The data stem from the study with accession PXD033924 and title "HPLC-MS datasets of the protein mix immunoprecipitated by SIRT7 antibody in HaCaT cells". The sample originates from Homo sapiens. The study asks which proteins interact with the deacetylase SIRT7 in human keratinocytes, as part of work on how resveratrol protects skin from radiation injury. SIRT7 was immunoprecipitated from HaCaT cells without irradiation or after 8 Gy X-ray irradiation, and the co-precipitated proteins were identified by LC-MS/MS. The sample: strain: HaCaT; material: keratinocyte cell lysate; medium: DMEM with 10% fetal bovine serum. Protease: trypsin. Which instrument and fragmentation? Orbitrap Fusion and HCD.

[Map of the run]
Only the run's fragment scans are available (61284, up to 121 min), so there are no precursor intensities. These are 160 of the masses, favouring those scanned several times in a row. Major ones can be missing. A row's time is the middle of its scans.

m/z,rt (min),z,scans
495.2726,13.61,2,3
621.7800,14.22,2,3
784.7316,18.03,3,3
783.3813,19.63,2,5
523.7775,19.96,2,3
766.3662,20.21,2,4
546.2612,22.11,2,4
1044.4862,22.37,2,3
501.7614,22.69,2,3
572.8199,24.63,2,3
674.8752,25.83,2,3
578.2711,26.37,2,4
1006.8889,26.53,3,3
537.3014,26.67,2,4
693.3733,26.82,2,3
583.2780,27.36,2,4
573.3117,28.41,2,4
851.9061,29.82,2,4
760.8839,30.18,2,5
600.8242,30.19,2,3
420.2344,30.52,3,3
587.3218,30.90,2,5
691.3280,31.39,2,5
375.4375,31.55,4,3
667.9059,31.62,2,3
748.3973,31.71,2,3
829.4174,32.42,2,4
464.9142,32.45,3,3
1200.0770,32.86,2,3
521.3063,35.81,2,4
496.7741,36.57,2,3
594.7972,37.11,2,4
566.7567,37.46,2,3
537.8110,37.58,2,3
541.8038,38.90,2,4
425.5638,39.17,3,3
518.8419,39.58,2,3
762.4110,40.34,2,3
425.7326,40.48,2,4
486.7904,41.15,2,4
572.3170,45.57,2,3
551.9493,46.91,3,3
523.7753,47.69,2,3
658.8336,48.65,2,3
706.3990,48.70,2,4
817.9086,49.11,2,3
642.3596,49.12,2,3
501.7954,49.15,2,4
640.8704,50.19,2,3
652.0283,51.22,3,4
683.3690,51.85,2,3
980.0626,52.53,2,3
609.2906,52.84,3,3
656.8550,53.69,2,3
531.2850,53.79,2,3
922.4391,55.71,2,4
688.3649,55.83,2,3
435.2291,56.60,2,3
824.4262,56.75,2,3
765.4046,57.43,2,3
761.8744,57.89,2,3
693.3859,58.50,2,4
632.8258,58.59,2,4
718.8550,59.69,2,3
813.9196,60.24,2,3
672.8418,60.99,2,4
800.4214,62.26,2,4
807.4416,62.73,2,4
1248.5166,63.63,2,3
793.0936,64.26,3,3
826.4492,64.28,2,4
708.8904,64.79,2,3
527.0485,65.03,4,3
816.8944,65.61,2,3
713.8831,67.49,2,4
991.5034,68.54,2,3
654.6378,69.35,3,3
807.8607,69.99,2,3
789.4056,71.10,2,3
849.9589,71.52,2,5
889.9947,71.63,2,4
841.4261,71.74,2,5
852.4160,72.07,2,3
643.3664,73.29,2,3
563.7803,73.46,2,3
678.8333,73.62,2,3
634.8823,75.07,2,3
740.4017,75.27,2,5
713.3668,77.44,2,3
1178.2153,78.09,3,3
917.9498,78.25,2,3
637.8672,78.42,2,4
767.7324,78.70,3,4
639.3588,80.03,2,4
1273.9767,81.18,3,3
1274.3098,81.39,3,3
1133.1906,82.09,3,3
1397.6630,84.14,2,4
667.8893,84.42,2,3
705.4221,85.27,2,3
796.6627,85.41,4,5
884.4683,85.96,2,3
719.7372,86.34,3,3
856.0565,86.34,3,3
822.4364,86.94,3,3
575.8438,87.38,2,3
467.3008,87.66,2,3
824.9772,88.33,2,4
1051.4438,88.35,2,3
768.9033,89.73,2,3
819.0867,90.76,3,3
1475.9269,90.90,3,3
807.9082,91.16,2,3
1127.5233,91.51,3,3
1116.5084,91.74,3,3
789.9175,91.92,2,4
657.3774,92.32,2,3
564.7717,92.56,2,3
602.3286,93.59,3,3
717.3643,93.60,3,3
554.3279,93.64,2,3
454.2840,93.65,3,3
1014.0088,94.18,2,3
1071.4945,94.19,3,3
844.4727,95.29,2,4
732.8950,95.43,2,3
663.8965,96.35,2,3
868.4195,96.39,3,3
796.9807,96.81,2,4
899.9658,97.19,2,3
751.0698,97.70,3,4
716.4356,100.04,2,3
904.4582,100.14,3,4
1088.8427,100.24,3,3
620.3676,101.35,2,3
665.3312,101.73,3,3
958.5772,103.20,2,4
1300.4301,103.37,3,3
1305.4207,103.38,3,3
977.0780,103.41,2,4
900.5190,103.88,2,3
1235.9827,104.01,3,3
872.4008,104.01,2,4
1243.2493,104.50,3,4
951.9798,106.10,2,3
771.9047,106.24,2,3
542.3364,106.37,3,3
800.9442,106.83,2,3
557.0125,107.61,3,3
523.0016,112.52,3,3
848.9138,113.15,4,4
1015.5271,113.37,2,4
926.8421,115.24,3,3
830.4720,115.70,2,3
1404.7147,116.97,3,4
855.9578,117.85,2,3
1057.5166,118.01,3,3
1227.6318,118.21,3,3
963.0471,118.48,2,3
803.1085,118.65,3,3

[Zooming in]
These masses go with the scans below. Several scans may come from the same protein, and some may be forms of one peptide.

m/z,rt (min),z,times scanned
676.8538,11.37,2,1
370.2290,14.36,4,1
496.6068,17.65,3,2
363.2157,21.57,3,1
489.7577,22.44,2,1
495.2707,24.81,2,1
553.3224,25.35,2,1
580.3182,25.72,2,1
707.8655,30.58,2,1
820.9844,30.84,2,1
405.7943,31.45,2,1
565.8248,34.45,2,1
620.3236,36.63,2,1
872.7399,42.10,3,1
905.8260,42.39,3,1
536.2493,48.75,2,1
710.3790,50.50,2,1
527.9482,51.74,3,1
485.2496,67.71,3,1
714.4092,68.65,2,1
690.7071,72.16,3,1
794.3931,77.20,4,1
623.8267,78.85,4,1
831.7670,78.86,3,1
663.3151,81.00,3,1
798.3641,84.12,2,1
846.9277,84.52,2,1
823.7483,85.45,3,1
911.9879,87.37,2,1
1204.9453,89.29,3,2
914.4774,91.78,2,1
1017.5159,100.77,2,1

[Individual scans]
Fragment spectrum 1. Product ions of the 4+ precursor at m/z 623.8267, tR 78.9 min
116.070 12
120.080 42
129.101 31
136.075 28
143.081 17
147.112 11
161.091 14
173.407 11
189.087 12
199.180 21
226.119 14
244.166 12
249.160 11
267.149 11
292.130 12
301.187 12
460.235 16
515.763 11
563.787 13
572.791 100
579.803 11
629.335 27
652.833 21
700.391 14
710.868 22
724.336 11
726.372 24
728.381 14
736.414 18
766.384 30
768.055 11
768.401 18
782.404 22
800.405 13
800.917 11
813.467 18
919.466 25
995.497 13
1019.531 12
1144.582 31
Ranked matches:
1) IKESLELMQYLPQHTIETYR [fairly confident]
Peak labels:
* 782.404 = y6
* 919.466 = y7
* 460.235 = y7²⁺
* 1144.582 = y9
* 572.791 = y9²⁺
* 629.335 = y10²⁺
* 710.868 = y11²⁺
* 700.391 = b6
* 813.467 = b7
* 563.787 = y9-H2O²⁺
* 766.384 = y12-NH3²⁺
* 226.119 = PQ internal
* 292.130 = QY internal
* 136.075 = immonium Y

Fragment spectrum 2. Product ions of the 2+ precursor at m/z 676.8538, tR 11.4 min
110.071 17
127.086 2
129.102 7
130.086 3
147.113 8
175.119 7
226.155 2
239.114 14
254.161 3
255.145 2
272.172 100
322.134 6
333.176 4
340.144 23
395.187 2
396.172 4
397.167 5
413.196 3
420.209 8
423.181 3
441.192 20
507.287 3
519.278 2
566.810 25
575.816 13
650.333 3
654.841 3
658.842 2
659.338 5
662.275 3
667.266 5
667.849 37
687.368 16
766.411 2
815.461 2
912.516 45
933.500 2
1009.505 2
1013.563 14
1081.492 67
Ranked matches:
1) AMHTPKPAVSGEK [confident]
Peak labels:
* 147.113 = y1
* 333.176 = y3
* 420.209 = y4
* 519.278 = y5
* 687.368 = y7
* 815.461 = y8
* 912.516 = y9
* 1013.563 = y10
* 507.287 = y10²⁺
* 575.816 = y11²⁺
* 340.144 = b3
* 441.192 = b4
* 933.500 = b9
* 129.102 = y1-H2O
* 130.086 = y1-NH3
* 566.810 = y11-H2O²⁺
* 322.134 = b3-H2O
* 423.181 = b4-H2O
* 413.196 = a4
* 667.849 = p-H2O²⁺
* 226.155 = PK internal
* 239.114 = HT internal
* 110.071 = immonium H

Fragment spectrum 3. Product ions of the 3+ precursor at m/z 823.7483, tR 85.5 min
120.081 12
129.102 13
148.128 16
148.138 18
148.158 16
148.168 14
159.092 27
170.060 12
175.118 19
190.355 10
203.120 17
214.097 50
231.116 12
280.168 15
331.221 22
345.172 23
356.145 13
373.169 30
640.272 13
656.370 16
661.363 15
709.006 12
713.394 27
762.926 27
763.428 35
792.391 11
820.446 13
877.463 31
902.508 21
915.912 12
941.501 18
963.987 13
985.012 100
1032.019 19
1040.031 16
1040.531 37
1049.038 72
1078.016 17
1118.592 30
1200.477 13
Ranked matches:
1) WWQSQNDVNPVSLQLDLDRR [confident]
Peak labels:
* 175.118 = y1
* 331.221 = y2
* 280.168 = y4²⁺
* 656.370 = y11²⁺
* 713.394 = y12²⁺
* 762.926 = y13²⁺
* 820.446 = y14²⁺
* 877.463 = y15²⁺
* 941.501 = y16²⁺
* 985.012 = y17²⁺
* 1049.038 = y18²⁺
* 373.169 = b2
* 1040.031 = y18-H2O²⁺
* 1040.531 = y18-NH3²⁺
* 345.172 = a2
* 159.092 = immonium W
* 763.428 = y13²⁺ iso1

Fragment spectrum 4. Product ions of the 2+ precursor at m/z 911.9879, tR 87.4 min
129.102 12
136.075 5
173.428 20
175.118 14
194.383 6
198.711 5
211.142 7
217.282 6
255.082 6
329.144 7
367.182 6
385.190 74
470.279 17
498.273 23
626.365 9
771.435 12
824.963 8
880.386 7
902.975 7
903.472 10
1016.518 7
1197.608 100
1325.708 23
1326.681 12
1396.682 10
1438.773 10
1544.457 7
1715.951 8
Ranked matches:
1) C[+71.0371]PLLKPWALTFSYGR [fairly confident]
Peak labels:
* 175.118 = y1
* 1197.608 = y10
* 1325.708 = y11
* 1438.773 = y12
* 824.963 = y14²⁺
* 385.190 = b3
* 498.273 = b4
* 626.365 = b5
* 367.182 = b3-H2O
* 470.279 = a4
* 902.975 = p-H2O²⁺
* 903.472 = p-NH3²⁺
* 211.142 = PL internal
* 136.075 = immonium Y

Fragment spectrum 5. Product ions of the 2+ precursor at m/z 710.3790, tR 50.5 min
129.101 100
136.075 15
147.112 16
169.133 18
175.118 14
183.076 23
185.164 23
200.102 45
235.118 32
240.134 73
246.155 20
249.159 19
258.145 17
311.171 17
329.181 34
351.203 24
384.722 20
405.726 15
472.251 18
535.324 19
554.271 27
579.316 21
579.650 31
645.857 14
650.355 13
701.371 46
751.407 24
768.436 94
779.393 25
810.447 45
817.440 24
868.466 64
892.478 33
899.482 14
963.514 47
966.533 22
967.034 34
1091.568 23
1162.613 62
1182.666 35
Ranked matches:
1) EKAQALEDLAGFK [confident]
Peak labels:
* 147.112 = y1
* 351.203 = y3
* 535.324 = y5
* 650.355 = y6
* 779.393 = y7
* 892.478 = y8
* 963.514 = y9
* 1091.568 = y10
* 1162.613 = y11
* 645.857 = y12²⁺
* 258.145 = b2
* 329.181 = b3
* 129.101 = y1-H2O
* 240.134 = b2-H2O
* 311.171 = b3-H2O
* 701.371 = p-H2O²⁺

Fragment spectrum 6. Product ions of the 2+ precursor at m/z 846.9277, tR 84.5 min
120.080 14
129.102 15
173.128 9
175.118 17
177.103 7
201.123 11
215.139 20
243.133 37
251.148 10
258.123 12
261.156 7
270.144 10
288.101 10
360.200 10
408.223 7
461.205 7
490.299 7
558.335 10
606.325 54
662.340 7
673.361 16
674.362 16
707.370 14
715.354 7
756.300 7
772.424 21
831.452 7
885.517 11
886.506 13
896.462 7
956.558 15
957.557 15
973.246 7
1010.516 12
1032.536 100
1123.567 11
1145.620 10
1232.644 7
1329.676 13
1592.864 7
Ranked matches:
1) LEMSSLPDLTPTFNK [confident]
Peak labels:
* 261.156 = y2
* 408.223 = y3
* 606.325 = y5
* 707.370 = y6
* 1032.536 = y9
* 1145.620 = y10
* 1232.644 = y11
* 243.133 = b2
* 461.205 = b4
* 129.102 = y1-H2O
* 215.139 = a2
* 173.128 = SL-CO internal
* 201.123 = SL internal
* 120.080 = immonium F

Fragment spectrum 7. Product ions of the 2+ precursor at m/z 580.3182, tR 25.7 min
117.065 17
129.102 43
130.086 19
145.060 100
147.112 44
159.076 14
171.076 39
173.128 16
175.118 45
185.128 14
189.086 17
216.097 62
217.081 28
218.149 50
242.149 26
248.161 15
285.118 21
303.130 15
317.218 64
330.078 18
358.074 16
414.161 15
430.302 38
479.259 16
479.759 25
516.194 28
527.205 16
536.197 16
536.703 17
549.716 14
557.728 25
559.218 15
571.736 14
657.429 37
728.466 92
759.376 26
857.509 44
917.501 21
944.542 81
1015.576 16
Ranked matches:
1) SGASEANLIVAK [confident]
Peak labels:
* 147.112 = y1
* 218.149 = y2
* 317.218 = y3
* 430.302 = y4
* 657.429 = y6
* 728.466 = y7
* 857.509 = y8
* 944.542 = y9
* 1015.576 = y10
* 145.060 = b2
* 216.097 = b3
* 303.130 = b4
* 129.102 = y1-H2O
* 130.086 = y1-NH3
* 285.118 = b4-H2O
* 414.161 = b5-H2O
* 117.065 = a2
* 159.076 = AS internal
* 189.086 = SE-CO internal
* 217.081 = SE internal

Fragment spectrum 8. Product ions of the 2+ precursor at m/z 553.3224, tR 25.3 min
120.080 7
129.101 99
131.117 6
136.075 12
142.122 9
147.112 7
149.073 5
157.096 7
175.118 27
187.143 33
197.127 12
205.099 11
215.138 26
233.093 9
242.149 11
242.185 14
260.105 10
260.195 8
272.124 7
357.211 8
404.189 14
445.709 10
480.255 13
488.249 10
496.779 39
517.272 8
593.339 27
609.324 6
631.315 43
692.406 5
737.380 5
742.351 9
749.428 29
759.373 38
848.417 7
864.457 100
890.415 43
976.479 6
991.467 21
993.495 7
Ranked matches:
1) LKDGVLAYAR [confident]
Peak labels:
* 175.118 = y1
* 480.255 = y4
* 593.339 = y5
* 692.406 = y6
* 749.428 = y7
* 864.457 = y8
* 496.779 = y9²⁺
* 242.185 = b2
* 357.211 = b3
* 272.124 = DGV internal
* 136.075 = immonium Y
Another precursor seems to contribute: ITMQNLNDR [z=2] - b2 215.138, y3 404.189, y4 517.272, y5 631.315, y6 759.373, y7 890.415

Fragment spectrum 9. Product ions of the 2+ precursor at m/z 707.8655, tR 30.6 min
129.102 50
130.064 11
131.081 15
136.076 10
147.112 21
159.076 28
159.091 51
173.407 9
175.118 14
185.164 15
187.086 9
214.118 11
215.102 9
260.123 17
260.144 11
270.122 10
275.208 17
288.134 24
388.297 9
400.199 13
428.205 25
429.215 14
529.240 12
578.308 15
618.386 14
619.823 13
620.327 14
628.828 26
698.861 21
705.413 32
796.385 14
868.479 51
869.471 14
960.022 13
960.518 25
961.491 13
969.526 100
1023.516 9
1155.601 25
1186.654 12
Ranked matches:
1) SATWTYSTELKK [confident]
Peak labels:
* 147.112 = y1
* 275.208 = y2
* 388.297 = y3
* 618.386 = y5
* 705.413 = y6
* 868.479 = y7
* 969.526 = y8
* 1155.601 = y9
* 578.308 = y9²⁺
* 628.828 = y10²⁺
* 159.076 = b2
* 260.123 = b3
* 129.102 = y1-H2O
* 619.823 = y10-H2O²⁺
* 620.327 = y10-NH3²⁺
* 529.240 = b5-H2O
* 131.081 = a2
* 698.861 = p-H2O²⁺
* 270.122 = TW-H2O internal
* 288.134 = TW internal
* 136.076 = immonium Y
* 159.091 = immonium W

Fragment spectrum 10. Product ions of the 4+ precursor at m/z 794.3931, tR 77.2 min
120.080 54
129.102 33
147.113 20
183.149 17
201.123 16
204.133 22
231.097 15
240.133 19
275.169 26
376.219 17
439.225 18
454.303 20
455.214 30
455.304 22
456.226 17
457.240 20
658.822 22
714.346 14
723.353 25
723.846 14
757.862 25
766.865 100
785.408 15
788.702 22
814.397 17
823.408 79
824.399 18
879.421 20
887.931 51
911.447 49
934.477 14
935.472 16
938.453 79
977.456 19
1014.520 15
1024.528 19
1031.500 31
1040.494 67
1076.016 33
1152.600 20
Ranked matches:
1) EKAQPLEDLAGFTELSETSGHTQESLTAGK [confident]
Peak labels:
* 147.113 = y1
* 204.133 = y2
* 275.169 = y3
* 376.219 = y4
* 934.477 = y9
* 658.822 = y13²⁺
* 723.353 = y14²⁺
* 766.865 = y15²⁺
* 823.408 = y16²⁺
* 887.931 = y17²⁺
* 938.453 = y18²⁺
* 1040.494 = y20²⁺
* 1076.016 = y21²⁺
* 457.240 = b4
* 911.447 = b8
* 456.226 = b8²⁺
* 1024.528 = b9
* 1152.600 = b11
* 129.102 = y1-H2O
* 714.346 = y14-H2O²⁺
* 757.862 = y15-H2O²⁺
* 814.397 = y16-H2O²⁺
* 879.421 = y17-NH3²⁺
* 1031.500 = y20-H2O²⁺
* 240.133 = b2-H2O
* 439.225 = b4-H2O
* 201.123 = LS internal
* 231.097 = TE internal
* 455.214 = PLED internal
* 120.080 = immonium F

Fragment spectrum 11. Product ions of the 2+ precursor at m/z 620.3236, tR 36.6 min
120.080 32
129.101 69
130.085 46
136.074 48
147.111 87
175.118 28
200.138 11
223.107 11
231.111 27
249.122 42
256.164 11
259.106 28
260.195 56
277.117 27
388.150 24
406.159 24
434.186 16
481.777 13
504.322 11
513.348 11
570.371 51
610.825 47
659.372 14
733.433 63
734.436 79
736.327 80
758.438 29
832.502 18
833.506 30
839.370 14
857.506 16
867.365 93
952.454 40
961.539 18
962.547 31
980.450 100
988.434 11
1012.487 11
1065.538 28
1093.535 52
Ranked matches:
1) GRETYEMLLK [fairly confident]
Peak labels:
* 147.111 = y1
* 260.195 = y2
* 504.322 = y4
* 736.327 = b6
* 867.365 = b7
* 434.186 = b7²⁺
* 980.450 = b8
* 1093.535 = b9
* 129.101 = y1-H2O
* 130.085 = y1-NH3
* 839.370 = a7
* 952.454 = a8
* 1065.538 = a9
* 136.074 = immonium Y
Another precursor seems to contribute: EFEVYGPIKR [z=2] - y1 175.118, b2 277.117, b3 406.159, y4 513.348, y5 570.371, y6 733.433, y7 832.502, y8 961.539

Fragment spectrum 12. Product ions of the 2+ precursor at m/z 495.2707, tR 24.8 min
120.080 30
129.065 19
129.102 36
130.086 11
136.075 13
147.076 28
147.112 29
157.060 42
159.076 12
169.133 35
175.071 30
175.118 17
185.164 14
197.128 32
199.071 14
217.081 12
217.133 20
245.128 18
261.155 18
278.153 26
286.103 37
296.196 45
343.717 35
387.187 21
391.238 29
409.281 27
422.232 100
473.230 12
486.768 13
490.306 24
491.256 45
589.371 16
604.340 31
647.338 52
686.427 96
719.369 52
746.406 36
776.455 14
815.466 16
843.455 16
Ranked matches:
1) SSEPVVIMK [confident]
Peak labels:
* 147.112 = y1
* 278.153 = y2
* 391.238 = y3
* 490.306 = y4
* 589.371 = y5
* 686.427 = y6
* 343.717 = y6²⁺
* 815.466 = y7
* 175.071 = b2
* 129.102 = y1-H2O
* 130.086 = y1-NH3
* 157.060 = b2-H2O
* 286.103 = b3-H2O
* 147.076 = a2
* 296.196 = PVV internal
* 409.281 = PVVI internal
Another precursor seems to contribute: TGIDLGTTGR [z=2] - b2 159.076, y1 175.118, b4 387.187, y5 491.256, y6 604.340, y7 719.369

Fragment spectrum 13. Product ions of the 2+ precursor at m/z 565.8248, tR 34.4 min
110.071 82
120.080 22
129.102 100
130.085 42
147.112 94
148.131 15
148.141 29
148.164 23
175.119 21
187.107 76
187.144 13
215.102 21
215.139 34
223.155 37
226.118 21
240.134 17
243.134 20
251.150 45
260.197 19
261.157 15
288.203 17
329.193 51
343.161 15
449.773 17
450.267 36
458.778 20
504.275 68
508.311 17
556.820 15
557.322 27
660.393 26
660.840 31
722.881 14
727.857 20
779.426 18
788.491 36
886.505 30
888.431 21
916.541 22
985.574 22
Ranked matches:
1) DVQKELSALK [confident]
Peak labels:
* 147.112 = y1
* 260.197 = y2
* 660.393 = y6
* 788.491 = y7
* 916.541 = y8
* 458.778 = y8²⁺
* 508.311 = y9²⁺
* 215.102 = b2
* 343.161 = b3
* 129.102 = y1-H2O
* 130.085 = y1-NH3
* 449.773 = y8-H2O²⁺
* 450.267 = y8-NH3²⁺
* 187.107 = a2
* 556.820 = p-H2O²⁺

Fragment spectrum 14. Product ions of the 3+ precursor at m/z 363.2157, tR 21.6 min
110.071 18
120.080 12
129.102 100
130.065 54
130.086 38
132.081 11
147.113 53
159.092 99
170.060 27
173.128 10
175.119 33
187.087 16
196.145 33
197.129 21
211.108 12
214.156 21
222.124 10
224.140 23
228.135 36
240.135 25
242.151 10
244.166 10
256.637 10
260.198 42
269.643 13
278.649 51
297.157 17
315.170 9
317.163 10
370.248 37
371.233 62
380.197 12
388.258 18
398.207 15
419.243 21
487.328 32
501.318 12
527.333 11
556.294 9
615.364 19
Ranked matches:
1) KIETEVAGLK [confident]
Peak labels:
* 147.113 = y1
* 260.198 = y2
* 388.258 = y4
* 487.328 = y5
* 244.166 = y5²⁺
* 371.233 = b3
* 129.102 = y1-H2O
* 130.086 = y1-NH3
* 370.248 = y4-H2O
* 228.135 = VAG internal
* 242.151 = AGL internal

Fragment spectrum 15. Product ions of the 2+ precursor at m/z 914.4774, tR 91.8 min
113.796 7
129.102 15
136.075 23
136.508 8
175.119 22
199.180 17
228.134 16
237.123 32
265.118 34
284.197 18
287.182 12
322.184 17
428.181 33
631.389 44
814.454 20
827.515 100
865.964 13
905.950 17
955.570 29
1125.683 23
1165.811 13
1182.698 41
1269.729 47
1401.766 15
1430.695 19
Ranked matches:
1) TYYMSGGLQPVPIVFR [confident]
Peak labels:
* 175.119 = y1
* 322.184 = y2
* 631.389 = y5
* 827.515 = y7
* 955.570 = y8
* 1125.683 = y10
* 1182.698 = y11
* 1269.729 = y12
* 265.118 = b2
* 428.181 = b3
* 237.123 = a2
* 228.134 = GGL internal
* 136.075 = immonium Y

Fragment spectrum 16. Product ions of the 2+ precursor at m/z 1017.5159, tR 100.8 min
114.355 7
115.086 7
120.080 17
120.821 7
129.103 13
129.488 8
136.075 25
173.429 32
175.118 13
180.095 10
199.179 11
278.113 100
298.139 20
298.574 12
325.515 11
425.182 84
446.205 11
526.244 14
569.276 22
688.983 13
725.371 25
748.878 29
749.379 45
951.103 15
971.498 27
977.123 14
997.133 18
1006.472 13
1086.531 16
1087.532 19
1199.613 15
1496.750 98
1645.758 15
Ranked matches:
1) YNFLPEALDFVGVHQER [fairly confident]
Peak labels:
* 175.118 = y1
* 569.276 = y4
* 725.371 = y6
* 971.498 = y8
* 1086.531 = y9
* 1199.613 = y10
* 1496.750 = y13
* 748.878 = y13²⁺
* 278.113 = b2
* 425.182 = b3
* 298.139 = PEA internal
* 120.080 = immonium F
* 136.075 = immonium Y
* 749.379 = y13²⁺ iso1
* 1087.532 = y9 iso1

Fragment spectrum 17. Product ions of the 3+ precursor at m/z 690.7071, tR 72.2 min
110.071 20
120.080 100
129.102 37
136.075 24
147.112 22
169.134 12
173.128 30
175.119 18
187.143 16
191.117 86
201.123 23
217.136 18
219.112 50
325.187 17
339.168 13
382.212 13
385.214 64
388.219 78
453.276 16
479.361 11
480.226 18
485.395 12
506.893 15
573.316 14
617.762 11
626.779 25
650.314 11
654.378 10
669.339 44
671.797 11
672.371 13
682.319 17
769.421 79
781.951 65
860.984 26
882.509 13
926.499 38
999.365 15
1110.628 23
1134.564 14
Ranked matches:
1) AFMGTPVQKLDLPGNLPGSK [fairly confident]
Peak labels:
* 147.112 = y1
* 388.219 = y4
* 672.371 = y7
* 769.421 = y8
* 385.214 = y8²⁺
* 882.509 = y9
* 1110.628 = y11
* 781.951 = y15²⁺
* 860.984 = y17²⁺
* 926.499 = y18²⁺
* 219.112 = b2
* 129.102 = y1-H2O
* 191.117 = a2
* 325.187 = PVQ internal
* 382.212 = LPGN internal
* 120.080 = immonium F

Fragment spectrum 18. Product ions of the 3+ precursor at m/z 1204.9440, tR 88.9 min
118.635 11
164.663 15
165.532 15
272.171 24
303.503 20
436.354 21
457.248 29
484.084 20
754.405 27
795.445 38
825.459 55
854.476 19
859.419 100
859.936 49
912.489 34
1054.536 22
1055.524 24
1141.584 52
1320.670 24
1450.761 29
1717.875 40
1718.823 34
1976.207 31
Ranked matches:
1) RQPNISVMQSPLVGVTSTPGTGQSMFSPASIGQPR [fairly confident]
Peak labels:
* 272.171 = y2
* 457.248 = y4
* 825.459 = y8
* 912.489 = y9
* 859.419 = y17²⁺
* 795.445 = b7
* 1054.536 = b9
* 1141.584 = b10
* 1450.761 = b13
* 754.405 = b14²⁺
* 854.476 = b16²⁺

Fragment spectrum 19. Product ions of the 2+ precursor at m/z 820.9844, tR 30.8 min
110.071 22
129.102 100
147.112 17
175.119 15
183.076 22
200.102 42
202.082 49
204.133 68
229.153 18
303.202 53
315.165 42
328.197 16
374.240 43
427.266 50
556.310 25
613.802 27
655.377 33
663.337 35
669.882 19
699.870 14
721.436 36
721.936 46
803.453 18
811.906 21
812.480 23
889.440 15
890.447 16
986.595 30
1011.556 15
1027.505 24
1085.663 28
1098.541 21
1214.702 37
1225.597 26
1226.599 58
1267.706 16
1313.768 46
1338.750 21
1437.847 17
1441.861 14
Ranked matches:
1) AQKVEVKEELLAVGK [confident]
Peak labels:
* 147.112 = y1
* 204.133 = y2
* 303.202 = y3
* 374.240 = y4
* 986.595 = y9
* 1085.663 = y10
* 1214.702 = y11
* 1313.768 = y12
* 1441.861 = y13
* 721.436 = y13²⁺
* 200.102 = b2
* 328.197 = b3
* 427.266 = b4
* 556.310 = b5
* 655.377 = b6
* 1267.706 = b11
* 1338.750 = b12
* 669.882 = b12²⁺
* 1437.847 = b13
* 129.102 = y1-H2O
* 183.076 = b2-NH3
* 812.480 = p-NH3²⁺
* 721.936 = y13²⁺ iso1

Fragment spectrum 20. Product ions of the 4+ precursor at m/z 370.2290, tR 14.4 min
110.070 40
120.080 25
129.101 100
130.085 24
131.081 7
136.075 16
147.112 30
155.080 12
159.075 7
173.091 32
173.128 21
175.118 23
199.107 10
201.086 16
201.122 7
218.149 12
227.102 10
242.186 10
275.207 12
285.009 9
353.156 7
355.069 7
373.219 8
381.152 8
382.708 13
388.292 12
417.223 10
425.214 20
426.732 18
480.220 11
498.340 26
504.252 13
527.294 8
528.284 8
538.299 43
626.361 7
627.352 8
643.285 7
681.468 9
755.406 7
Ranked matches: no peptide assigned

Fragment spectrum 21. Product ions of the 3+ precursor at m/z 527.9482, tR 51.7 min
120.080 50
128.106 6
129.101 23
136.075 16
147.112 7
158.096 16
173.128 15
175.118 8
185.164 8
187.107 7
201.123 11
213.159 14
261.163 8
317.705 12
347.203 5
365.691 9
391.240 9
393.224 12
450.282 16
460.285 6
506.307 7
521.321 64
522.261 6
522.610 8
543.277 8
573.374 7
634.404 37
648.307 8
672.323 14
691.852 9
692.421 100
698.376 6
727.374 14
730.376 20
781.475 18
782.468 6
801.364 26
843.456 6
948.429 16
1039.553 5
Ranked matches:
1) KADVEEEFLAFRK [confident]
Peak labels:
* 147.112 = y1
* 450.282 = y3
* 521.321 = y4
* 261.163 = y4²⁺
* 634.404 = y5
* 317.705 = y5²⁺
* 781.475 = y6
* 391.240 = y6²⁺
* 1039.553 = y8
* 691.852 = y11²⁺
* 727.374 = y12²⁺
* 543.277 = b5
* 672.323 = b6
* 801.364 = b7
* 948.429 = b8
* 129.101 = y1-H2O
* 522.261 = b9-H2O²⁺
* 120.080 = immonium F

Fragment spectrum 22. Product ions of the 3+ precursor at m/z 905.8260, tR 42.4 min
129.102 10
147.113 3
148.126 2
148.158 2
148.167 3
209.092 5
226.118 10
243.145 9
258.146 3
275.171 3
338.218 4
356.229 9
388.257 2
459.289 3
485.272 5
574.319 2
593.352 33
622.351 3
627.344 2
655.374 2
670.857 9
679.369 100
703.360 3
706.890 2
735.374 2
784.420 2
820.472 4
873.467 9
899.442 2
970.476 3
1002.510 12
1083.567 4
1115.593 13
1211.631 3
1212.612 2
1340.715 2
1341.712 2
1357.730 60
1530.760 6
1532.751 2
Ranked matches: none found

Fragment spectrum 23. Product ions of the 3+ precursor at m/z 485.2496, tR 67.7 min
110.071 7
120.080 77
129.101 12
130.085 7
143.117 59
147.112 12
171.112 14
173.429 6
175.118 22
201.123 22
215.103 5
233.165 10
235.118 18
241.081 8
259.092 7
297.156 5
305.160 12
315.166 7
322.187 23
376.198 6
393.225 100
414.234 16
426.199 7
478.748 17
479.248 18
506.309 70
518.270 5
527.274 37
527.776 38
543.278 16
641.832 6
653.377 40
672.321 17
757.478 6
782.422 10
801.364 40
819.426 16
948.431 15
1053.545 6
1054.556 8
Relative to scan 21, the neutral mass is about 128.10 Da lighter. Recurring here: that scan's b5, b6, b7 and b8. Moved by the same mass: scan 21's y3 to 322.187 (y2 here), y4 to 393.225 (y3 here), y5 to 506.309 (y4 here), y6 to 653.377 (y5 here).
Ranked matches:
1) KADVEEEFLAFR [confident]
Peak labels:
* 175.118 = y1
* 322.187 = y2
* 393.225 = y3
* 506.309 = y4
* 653.377 = y5
* 782.422 = y6
* 315.166 = b3
* 414.234 = b4
* 543.278 = b5
* 672.321 = b6
* 801.364 = b7
* 948.431 = b8
* 305.160 = y2-NH3
* 376.198 = y3-NH3
* 297.156 = b3-H2O
* 479.248 = p-H2O³⁺
* 215.103 = DV internal
* 241.081 = EE-H2O internal
* 259.092 = EE internal
* 120.080 = immonium F

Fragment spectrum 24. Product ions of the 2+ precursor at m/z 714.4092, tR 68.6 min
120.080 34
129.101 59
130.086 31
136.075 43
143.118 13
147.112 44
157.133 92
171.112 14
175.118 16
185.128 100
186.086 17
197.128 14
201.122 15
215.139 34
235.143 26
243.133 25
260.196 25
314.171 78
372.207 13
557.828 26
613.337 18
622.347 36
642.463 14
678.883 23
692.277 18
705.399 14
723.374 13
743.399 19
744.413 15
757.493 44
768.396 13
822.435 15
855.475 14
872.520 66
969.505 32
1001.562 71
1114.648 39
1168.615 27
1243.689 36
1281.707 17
Ranked matches:
1) LAEIMNRKEPVK [fairly confident]
Peak labels:
* 147.112 = y1
* 1001.562 = y8
* 1114.648 = y9
* 557.828 = y9²⁺
* 1243.689 = y10
* 622.347 = y10²⁺
* 185.128 = b2
* 314.171 = b3
* 1281.707 = b11
* 129.101 = y1-H2O
* 130.086 = y1-NH3
* 613.337 = y10-H2O²⁺
* 157.133 = a2
* 705.399 = p-H2O²⁺
* 197.128 = PV internal

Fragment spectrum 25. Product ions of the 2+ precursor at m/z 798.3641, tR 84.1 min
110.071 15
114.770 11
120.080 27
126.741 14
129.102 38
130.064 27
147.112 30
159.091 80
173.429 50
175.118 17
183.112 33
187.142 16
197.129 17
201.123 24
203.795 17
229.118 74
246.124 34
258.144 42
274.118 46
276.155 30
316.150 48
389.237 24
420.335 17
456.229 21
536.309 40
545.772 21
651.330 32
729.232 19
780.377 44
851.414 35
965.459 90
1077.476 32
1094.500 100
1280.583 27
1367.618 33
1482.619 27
Ranked matches:
1) IDSWENAEDFLEK [confident]
Peak labels:
* 147.112 = y1
* 276.155 = y2
* 389.237 = y3
* 536.309 = y4
* 651.330 = y5
* 780.377 = y6
* 851.414 = y7
* 965.459 = y8
* 1094.500 = y9
* 1280.583 = y10
* 1367.618 = y11
* 1482.619 = y12
* 229.118 = b2
* 316.150 = b3
* 129.102 = y1-H2O
* 258.144 = y2-H2O
* 1077.476 = y9-NH3
* 201.123 = a2
* 246.124 = SW-CO internal
* 274.118 = SW internal
* 120.080 = immonium F
* 159.091 = immonium W

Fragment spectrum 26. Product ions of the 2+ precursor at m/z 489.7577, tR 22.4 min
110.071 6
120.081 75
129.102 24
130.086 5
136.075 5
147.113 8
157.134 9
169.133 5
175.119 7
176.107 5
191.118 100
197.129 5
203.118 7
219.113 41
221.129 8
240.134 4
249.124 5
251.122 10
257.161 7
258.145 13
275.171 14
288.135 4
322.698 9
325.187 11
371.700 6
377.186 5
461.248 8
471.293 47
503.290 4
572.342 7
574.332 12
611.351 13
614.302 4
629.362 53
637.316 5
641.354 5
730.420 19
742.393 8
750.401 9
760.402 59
Ranked matches:
1) AFMGTPVQK [confident]
Peak labels:
* 147.113 = y1
* 275.171 = y2
* 471.293 = y4
* 572.342 = y5
* 629.362 = y6
* 760.402 = y7
* 219.113 = b2
* 129.102 = y1-H2O
* 130.086 = y1-NH3
* 257.161 = y2-H2O
* 258.145 = y2-NH3
* 611.351 = y6-H2O
* 742.393 = y7-H2O
* 371.700 = y7-H2O²⁺
* 191.118 = a2
* 169.133 = PV-CO internal
* 197.129 = PV internal
* 325.187 = PVQ internal
* 120.081 = immonium F

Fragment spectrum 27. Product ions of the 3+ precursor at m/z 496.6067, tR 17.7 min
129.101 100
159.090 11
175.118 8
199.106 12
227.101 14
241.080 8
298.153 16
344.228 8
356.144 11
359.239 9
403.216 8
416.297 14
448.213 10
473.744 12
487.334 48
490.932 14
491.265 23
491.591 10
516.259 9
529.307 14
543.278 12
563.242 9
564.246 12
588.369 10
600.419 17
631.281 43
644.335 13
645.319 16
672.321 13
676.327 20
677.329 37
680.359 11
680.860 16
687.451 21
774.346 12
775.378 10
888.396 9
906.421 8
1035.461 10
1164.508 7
Ranked matches:
1) KADVEEESLALRK [confident]
Peak labels:
* 416.297 = y3
* 487.334 = y4
* 600.419 = y5
* 687.451 = y6
* 344.228 = y6²⁺
* 680.359 = y12²⁺
* 543.278 = b5
* 672.321 = b6
* 888.396 = b8
* 129.101 = y1-H2O
* 199.106 = b4-NH3²⁺
* 490.932 = p-NH3³⁺
* 491.265 = p-NH3³⁺ iso1
* 680.860 = y12²⁺ iso1
Another precursor seems to contribute: VKPEEMMDERPK [z=3] - y4 529.307, y5 644.335, y6 775.378, y7 906.421, y8 1035.461, y9 1164.508

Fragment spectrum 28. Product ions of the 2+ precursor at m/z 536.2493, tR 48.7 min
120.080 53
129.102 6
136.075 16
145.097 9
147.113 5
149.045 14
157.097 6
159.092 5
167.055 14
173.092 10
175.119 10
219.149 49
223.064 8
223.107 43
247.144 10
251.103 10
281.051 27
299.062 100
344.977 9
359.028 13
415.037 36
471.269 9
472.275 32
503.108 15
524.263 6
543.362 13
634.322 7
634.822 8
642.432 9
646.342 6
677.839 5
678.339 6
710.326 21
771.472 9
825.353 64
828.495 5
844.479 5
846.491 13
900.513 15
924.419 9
Ranked matches:
1) FVDGEWYR [confident]
Peak labels:
* 175.119 = y1
* 524.263 = y3
* 710.326 = y5
* 825.353 = y6
* 924.419 = y7
* 247.144 = b2
* 219.149 = a2
* 120.080 = immonium F
* 136.075 = immonium Y
* 159.092 = immonium W

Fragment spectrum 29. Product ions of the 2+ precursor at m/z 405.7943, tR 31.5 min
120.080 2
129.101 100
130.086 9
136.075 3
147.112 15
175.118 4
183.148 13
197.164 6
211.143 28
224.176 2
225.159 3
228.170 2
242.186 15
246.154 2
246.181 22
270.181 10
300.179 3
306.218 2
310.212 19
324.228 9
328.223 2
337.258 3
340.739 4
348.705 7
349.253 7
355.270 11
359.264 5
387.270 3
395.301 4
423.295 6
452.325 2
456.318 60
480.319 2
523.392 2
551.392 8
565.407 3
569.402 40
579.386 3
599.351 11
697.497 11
Ranked matches:
1) LKIPLVK [confident]
Peak labels:
* 147.112 = y1
* 246.181 = y2
* 359.264 = y3
* 456.318 = y4
* 569.402 = y5
* 697.497 = y6
* 349.253 = y6²⁺
* 242.186 = b2
* 355.270 = b3
* 452.325 = b4
* 565.407 = b5
* 129.101 = y1-H2O
* 130.086 = y1-NH3
* 228.170 = y2-H2O
* 340.739 = y6-NH3²⁺
* 224.176 = b2-H2O
* 225.159 = b2-NH3
* 337.258 = b3-H2O
* 324.228 = b6-NH3²⁺
* 183.148 = IP-CO internal
* 211.143 = IP internal
* 310.212 = PLV internal
* 423.295 = IPLV internal

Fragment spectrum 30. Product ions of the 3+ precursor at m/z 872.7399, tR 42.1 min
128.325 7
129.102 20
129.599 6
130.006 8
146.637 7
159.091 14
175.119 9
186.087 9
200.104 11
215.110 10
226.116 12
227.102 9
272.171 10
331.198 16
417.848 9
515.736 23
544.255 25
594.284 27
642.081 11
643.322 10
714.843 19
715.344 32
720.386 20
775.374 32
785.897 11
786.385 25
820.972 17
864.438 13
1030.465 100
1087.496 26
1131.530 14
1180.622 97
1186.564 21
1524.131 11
Ranked matches:
1) KAEEATEAQEVVEATPEGAC[+71.0371]TEPR [fairly confident]
Peak labels:
* 175.119 = y1
* 272.171 = y2
* 1030.465 = y9
* 515.736 = y9²⁺
* 1131.530 = y10
* 1087.496 = b10
* 544.255 = b10²⁺
* 1186.564 = b11
* 643.322 = b12²⁺

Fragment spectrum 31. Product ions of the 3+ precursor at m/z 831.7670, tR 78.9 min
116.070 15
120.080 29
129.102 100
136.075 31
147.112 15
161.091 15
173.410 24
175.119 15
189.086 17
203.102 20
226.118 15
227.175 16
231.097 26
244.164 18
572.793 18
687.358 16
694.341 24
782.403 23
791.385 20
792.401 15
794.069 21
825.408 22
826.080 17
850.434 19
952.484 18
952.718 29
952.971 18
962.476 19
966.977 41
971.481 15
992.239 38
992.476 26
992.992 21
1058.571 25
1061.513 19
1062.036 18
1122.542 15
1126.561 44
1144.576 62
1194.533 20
Ranked matches:
1) IKESLELMQYLPQHTIETYR via the M+1 peak [tentative]
2) IKESLELMQ[+0.9840]YLPQHTIETYR [doubtful]
Deamidation and a 13C precursor both add about 1 Da.
Peak labels, taking the likeliest candidate:
* 175.119 = y1
* 782.403 = y6
* 1144.576 = y9
* 572.793 = y9²⁺
* 1126.561 = y9-H2O
* 952.484 = y15-H2O²⁺
* 952.971 = y15-NH3²⁺
* 136.075 = immonium Y

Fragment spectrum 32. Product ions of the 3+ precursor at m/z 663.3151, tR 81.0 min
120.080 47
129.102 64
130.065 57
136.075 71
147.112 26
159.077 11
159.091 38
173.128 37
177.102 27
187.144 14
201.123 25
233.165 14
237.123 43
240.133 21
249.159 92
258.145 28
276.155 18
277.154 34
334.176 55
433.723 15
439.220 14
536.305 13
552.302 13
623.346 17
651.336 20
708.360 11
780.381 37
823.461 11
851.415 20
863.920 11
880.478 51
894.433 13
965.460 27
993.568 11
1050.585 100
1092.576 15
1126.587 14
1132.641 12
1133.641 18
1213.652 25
Against scan 25, the neutral mass is about 392.21 Da heavier. The peaks in common include that scan's y1, y2, y4, y5, y6, y7 and y8. Moved by the same mass: scan 25's b3 to 708.360 (b6 here).
Ranked matches:
1) TYKIDSWENAEDFLEK [confident]
Peak labels:
* 147.112 = y1
* 276.155 = y2
* 536.305 = y4
* 651.336 = y5
* 780.381 = y6
* 851.415 = y7
* 965.460 = y8
* 708.360 = b6
* 894.433 = b7
* 129.102 = y1-H2O
* 258.145 = y2-H2O
* 237.123 = a2
* 120.080 = immonium F
* 136.075 = immonium Y
* 159.091 = immonium W

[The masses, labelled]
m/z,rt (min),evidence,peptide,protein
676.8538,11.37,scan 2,AMHTPKPAVSGEK,MKI67
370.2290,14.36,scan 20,unknown,-
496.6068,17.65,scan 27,KADVEEESLALRK,MKI67
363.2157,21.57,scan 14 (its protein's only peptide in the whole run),KIETEVAGLK,MCUR1 (rests on one peptide)
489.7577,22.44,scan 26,AFMGTPVQK,MKI67
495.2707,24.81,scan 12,SSEPVVIMK,MKI67
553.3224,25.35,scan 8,LKDGVLAYAR,PDCD11
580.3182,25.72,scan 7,SGASEANLIVAK,MKI67
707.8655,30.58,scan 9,SATWTYSTELKK,TP63
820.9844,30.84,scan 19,AQKVEVKEELLAVGK,MKI67
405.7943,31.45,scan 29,LKIPLVK,MKI67
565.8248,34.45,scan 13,DVQKELSALK,MKI67
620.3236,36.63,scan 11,GRETYEMLLK,TP63
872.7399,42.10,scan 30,KAEEATEAQEVVEATPEGAC[+71.0371]TEPR,SURF6
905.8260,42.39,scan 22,unknown,-
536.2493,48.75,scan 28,FVDGEWYR,SND1
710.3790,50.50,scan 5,EKAQALEDLAGFK,MKI67
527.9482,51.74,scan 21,KADVEEEFLAFRK,MKI67
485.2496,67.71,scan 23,KADVEEEFLAFR,MKI67
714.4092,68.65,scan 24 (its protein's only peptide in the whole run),LAEIMNRKEPVK,ROCK2 (rests on one peptide)
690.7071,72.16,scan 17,AFMGTPVQKLDLPGNLPGSK,MKI67
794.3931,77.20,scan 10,EKAQPLEDLAGFTELSETSGHTQESLTAGK,MKI67
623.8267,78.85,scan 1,IKESLELMQYLPQHTIETYR,TP63
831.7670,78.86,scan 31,IKESLELMQYLPQHTIETYR via the M+1 peak (only a guess),"TP63, if the peptide is right"
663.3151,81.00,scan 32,TYKIDSWENAEDFLEK,GNL2
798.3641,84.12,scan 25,IDSWENAEDFLEK,GNL2
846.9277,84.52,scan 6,LEMSSLPDLTPTFNK,LAMB3
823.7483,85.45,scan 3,WWQSQNDVNPVSLQLDLDRR,LAMB3
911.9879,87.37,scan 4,C[+71.0371]PLLKPWALTFSYGR,ALDOA
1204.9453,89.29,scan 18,RQPNISVMQSPLVGVTSTPGTGQSMFSPASIGQPR,NUP35
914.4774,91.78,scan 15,TYYMSGGLQPVPIVFR,PDHB
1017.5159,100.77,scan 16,YNFLPEALDFVGVHQER,NUP188

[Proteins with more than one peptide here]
- Scans 1, 9 and 11: 3 peptides of Tumor protein 63 (TP63, Q9H3D4). These scans cover residues 189-200 and 407-436 of its 680 residues. Scan 31 may belong here too.
- Scans 2, 5, 7, 10, 12, 13, 17, 19, 21, 23, 26, 27 and 29: 13 peptides of Proliferation marker protein Ki-67 (MKI67, P46013). These scans cover residues 648-659, 1189-1197, 1216-1228, 1399-1408, 1537-1549, 1883-1895, 2245-2257, 2281-2300, 2482-2488, 2671-2700, 2846-2860 and 3041-3049 of its 3256 residues.
- Scans 3 and 6: 2 peptides of Laminin subunit beta-3 (LAMB3, Q13751). These scans cover residues 94-113 and 772-786 of its 1172 residues.
- Scans 25 and 32: 2 peptides of Nucleolar GTP-binding protein 2 (GNL2, Q13823). These scans cover residues 409-424 of its 731 residues.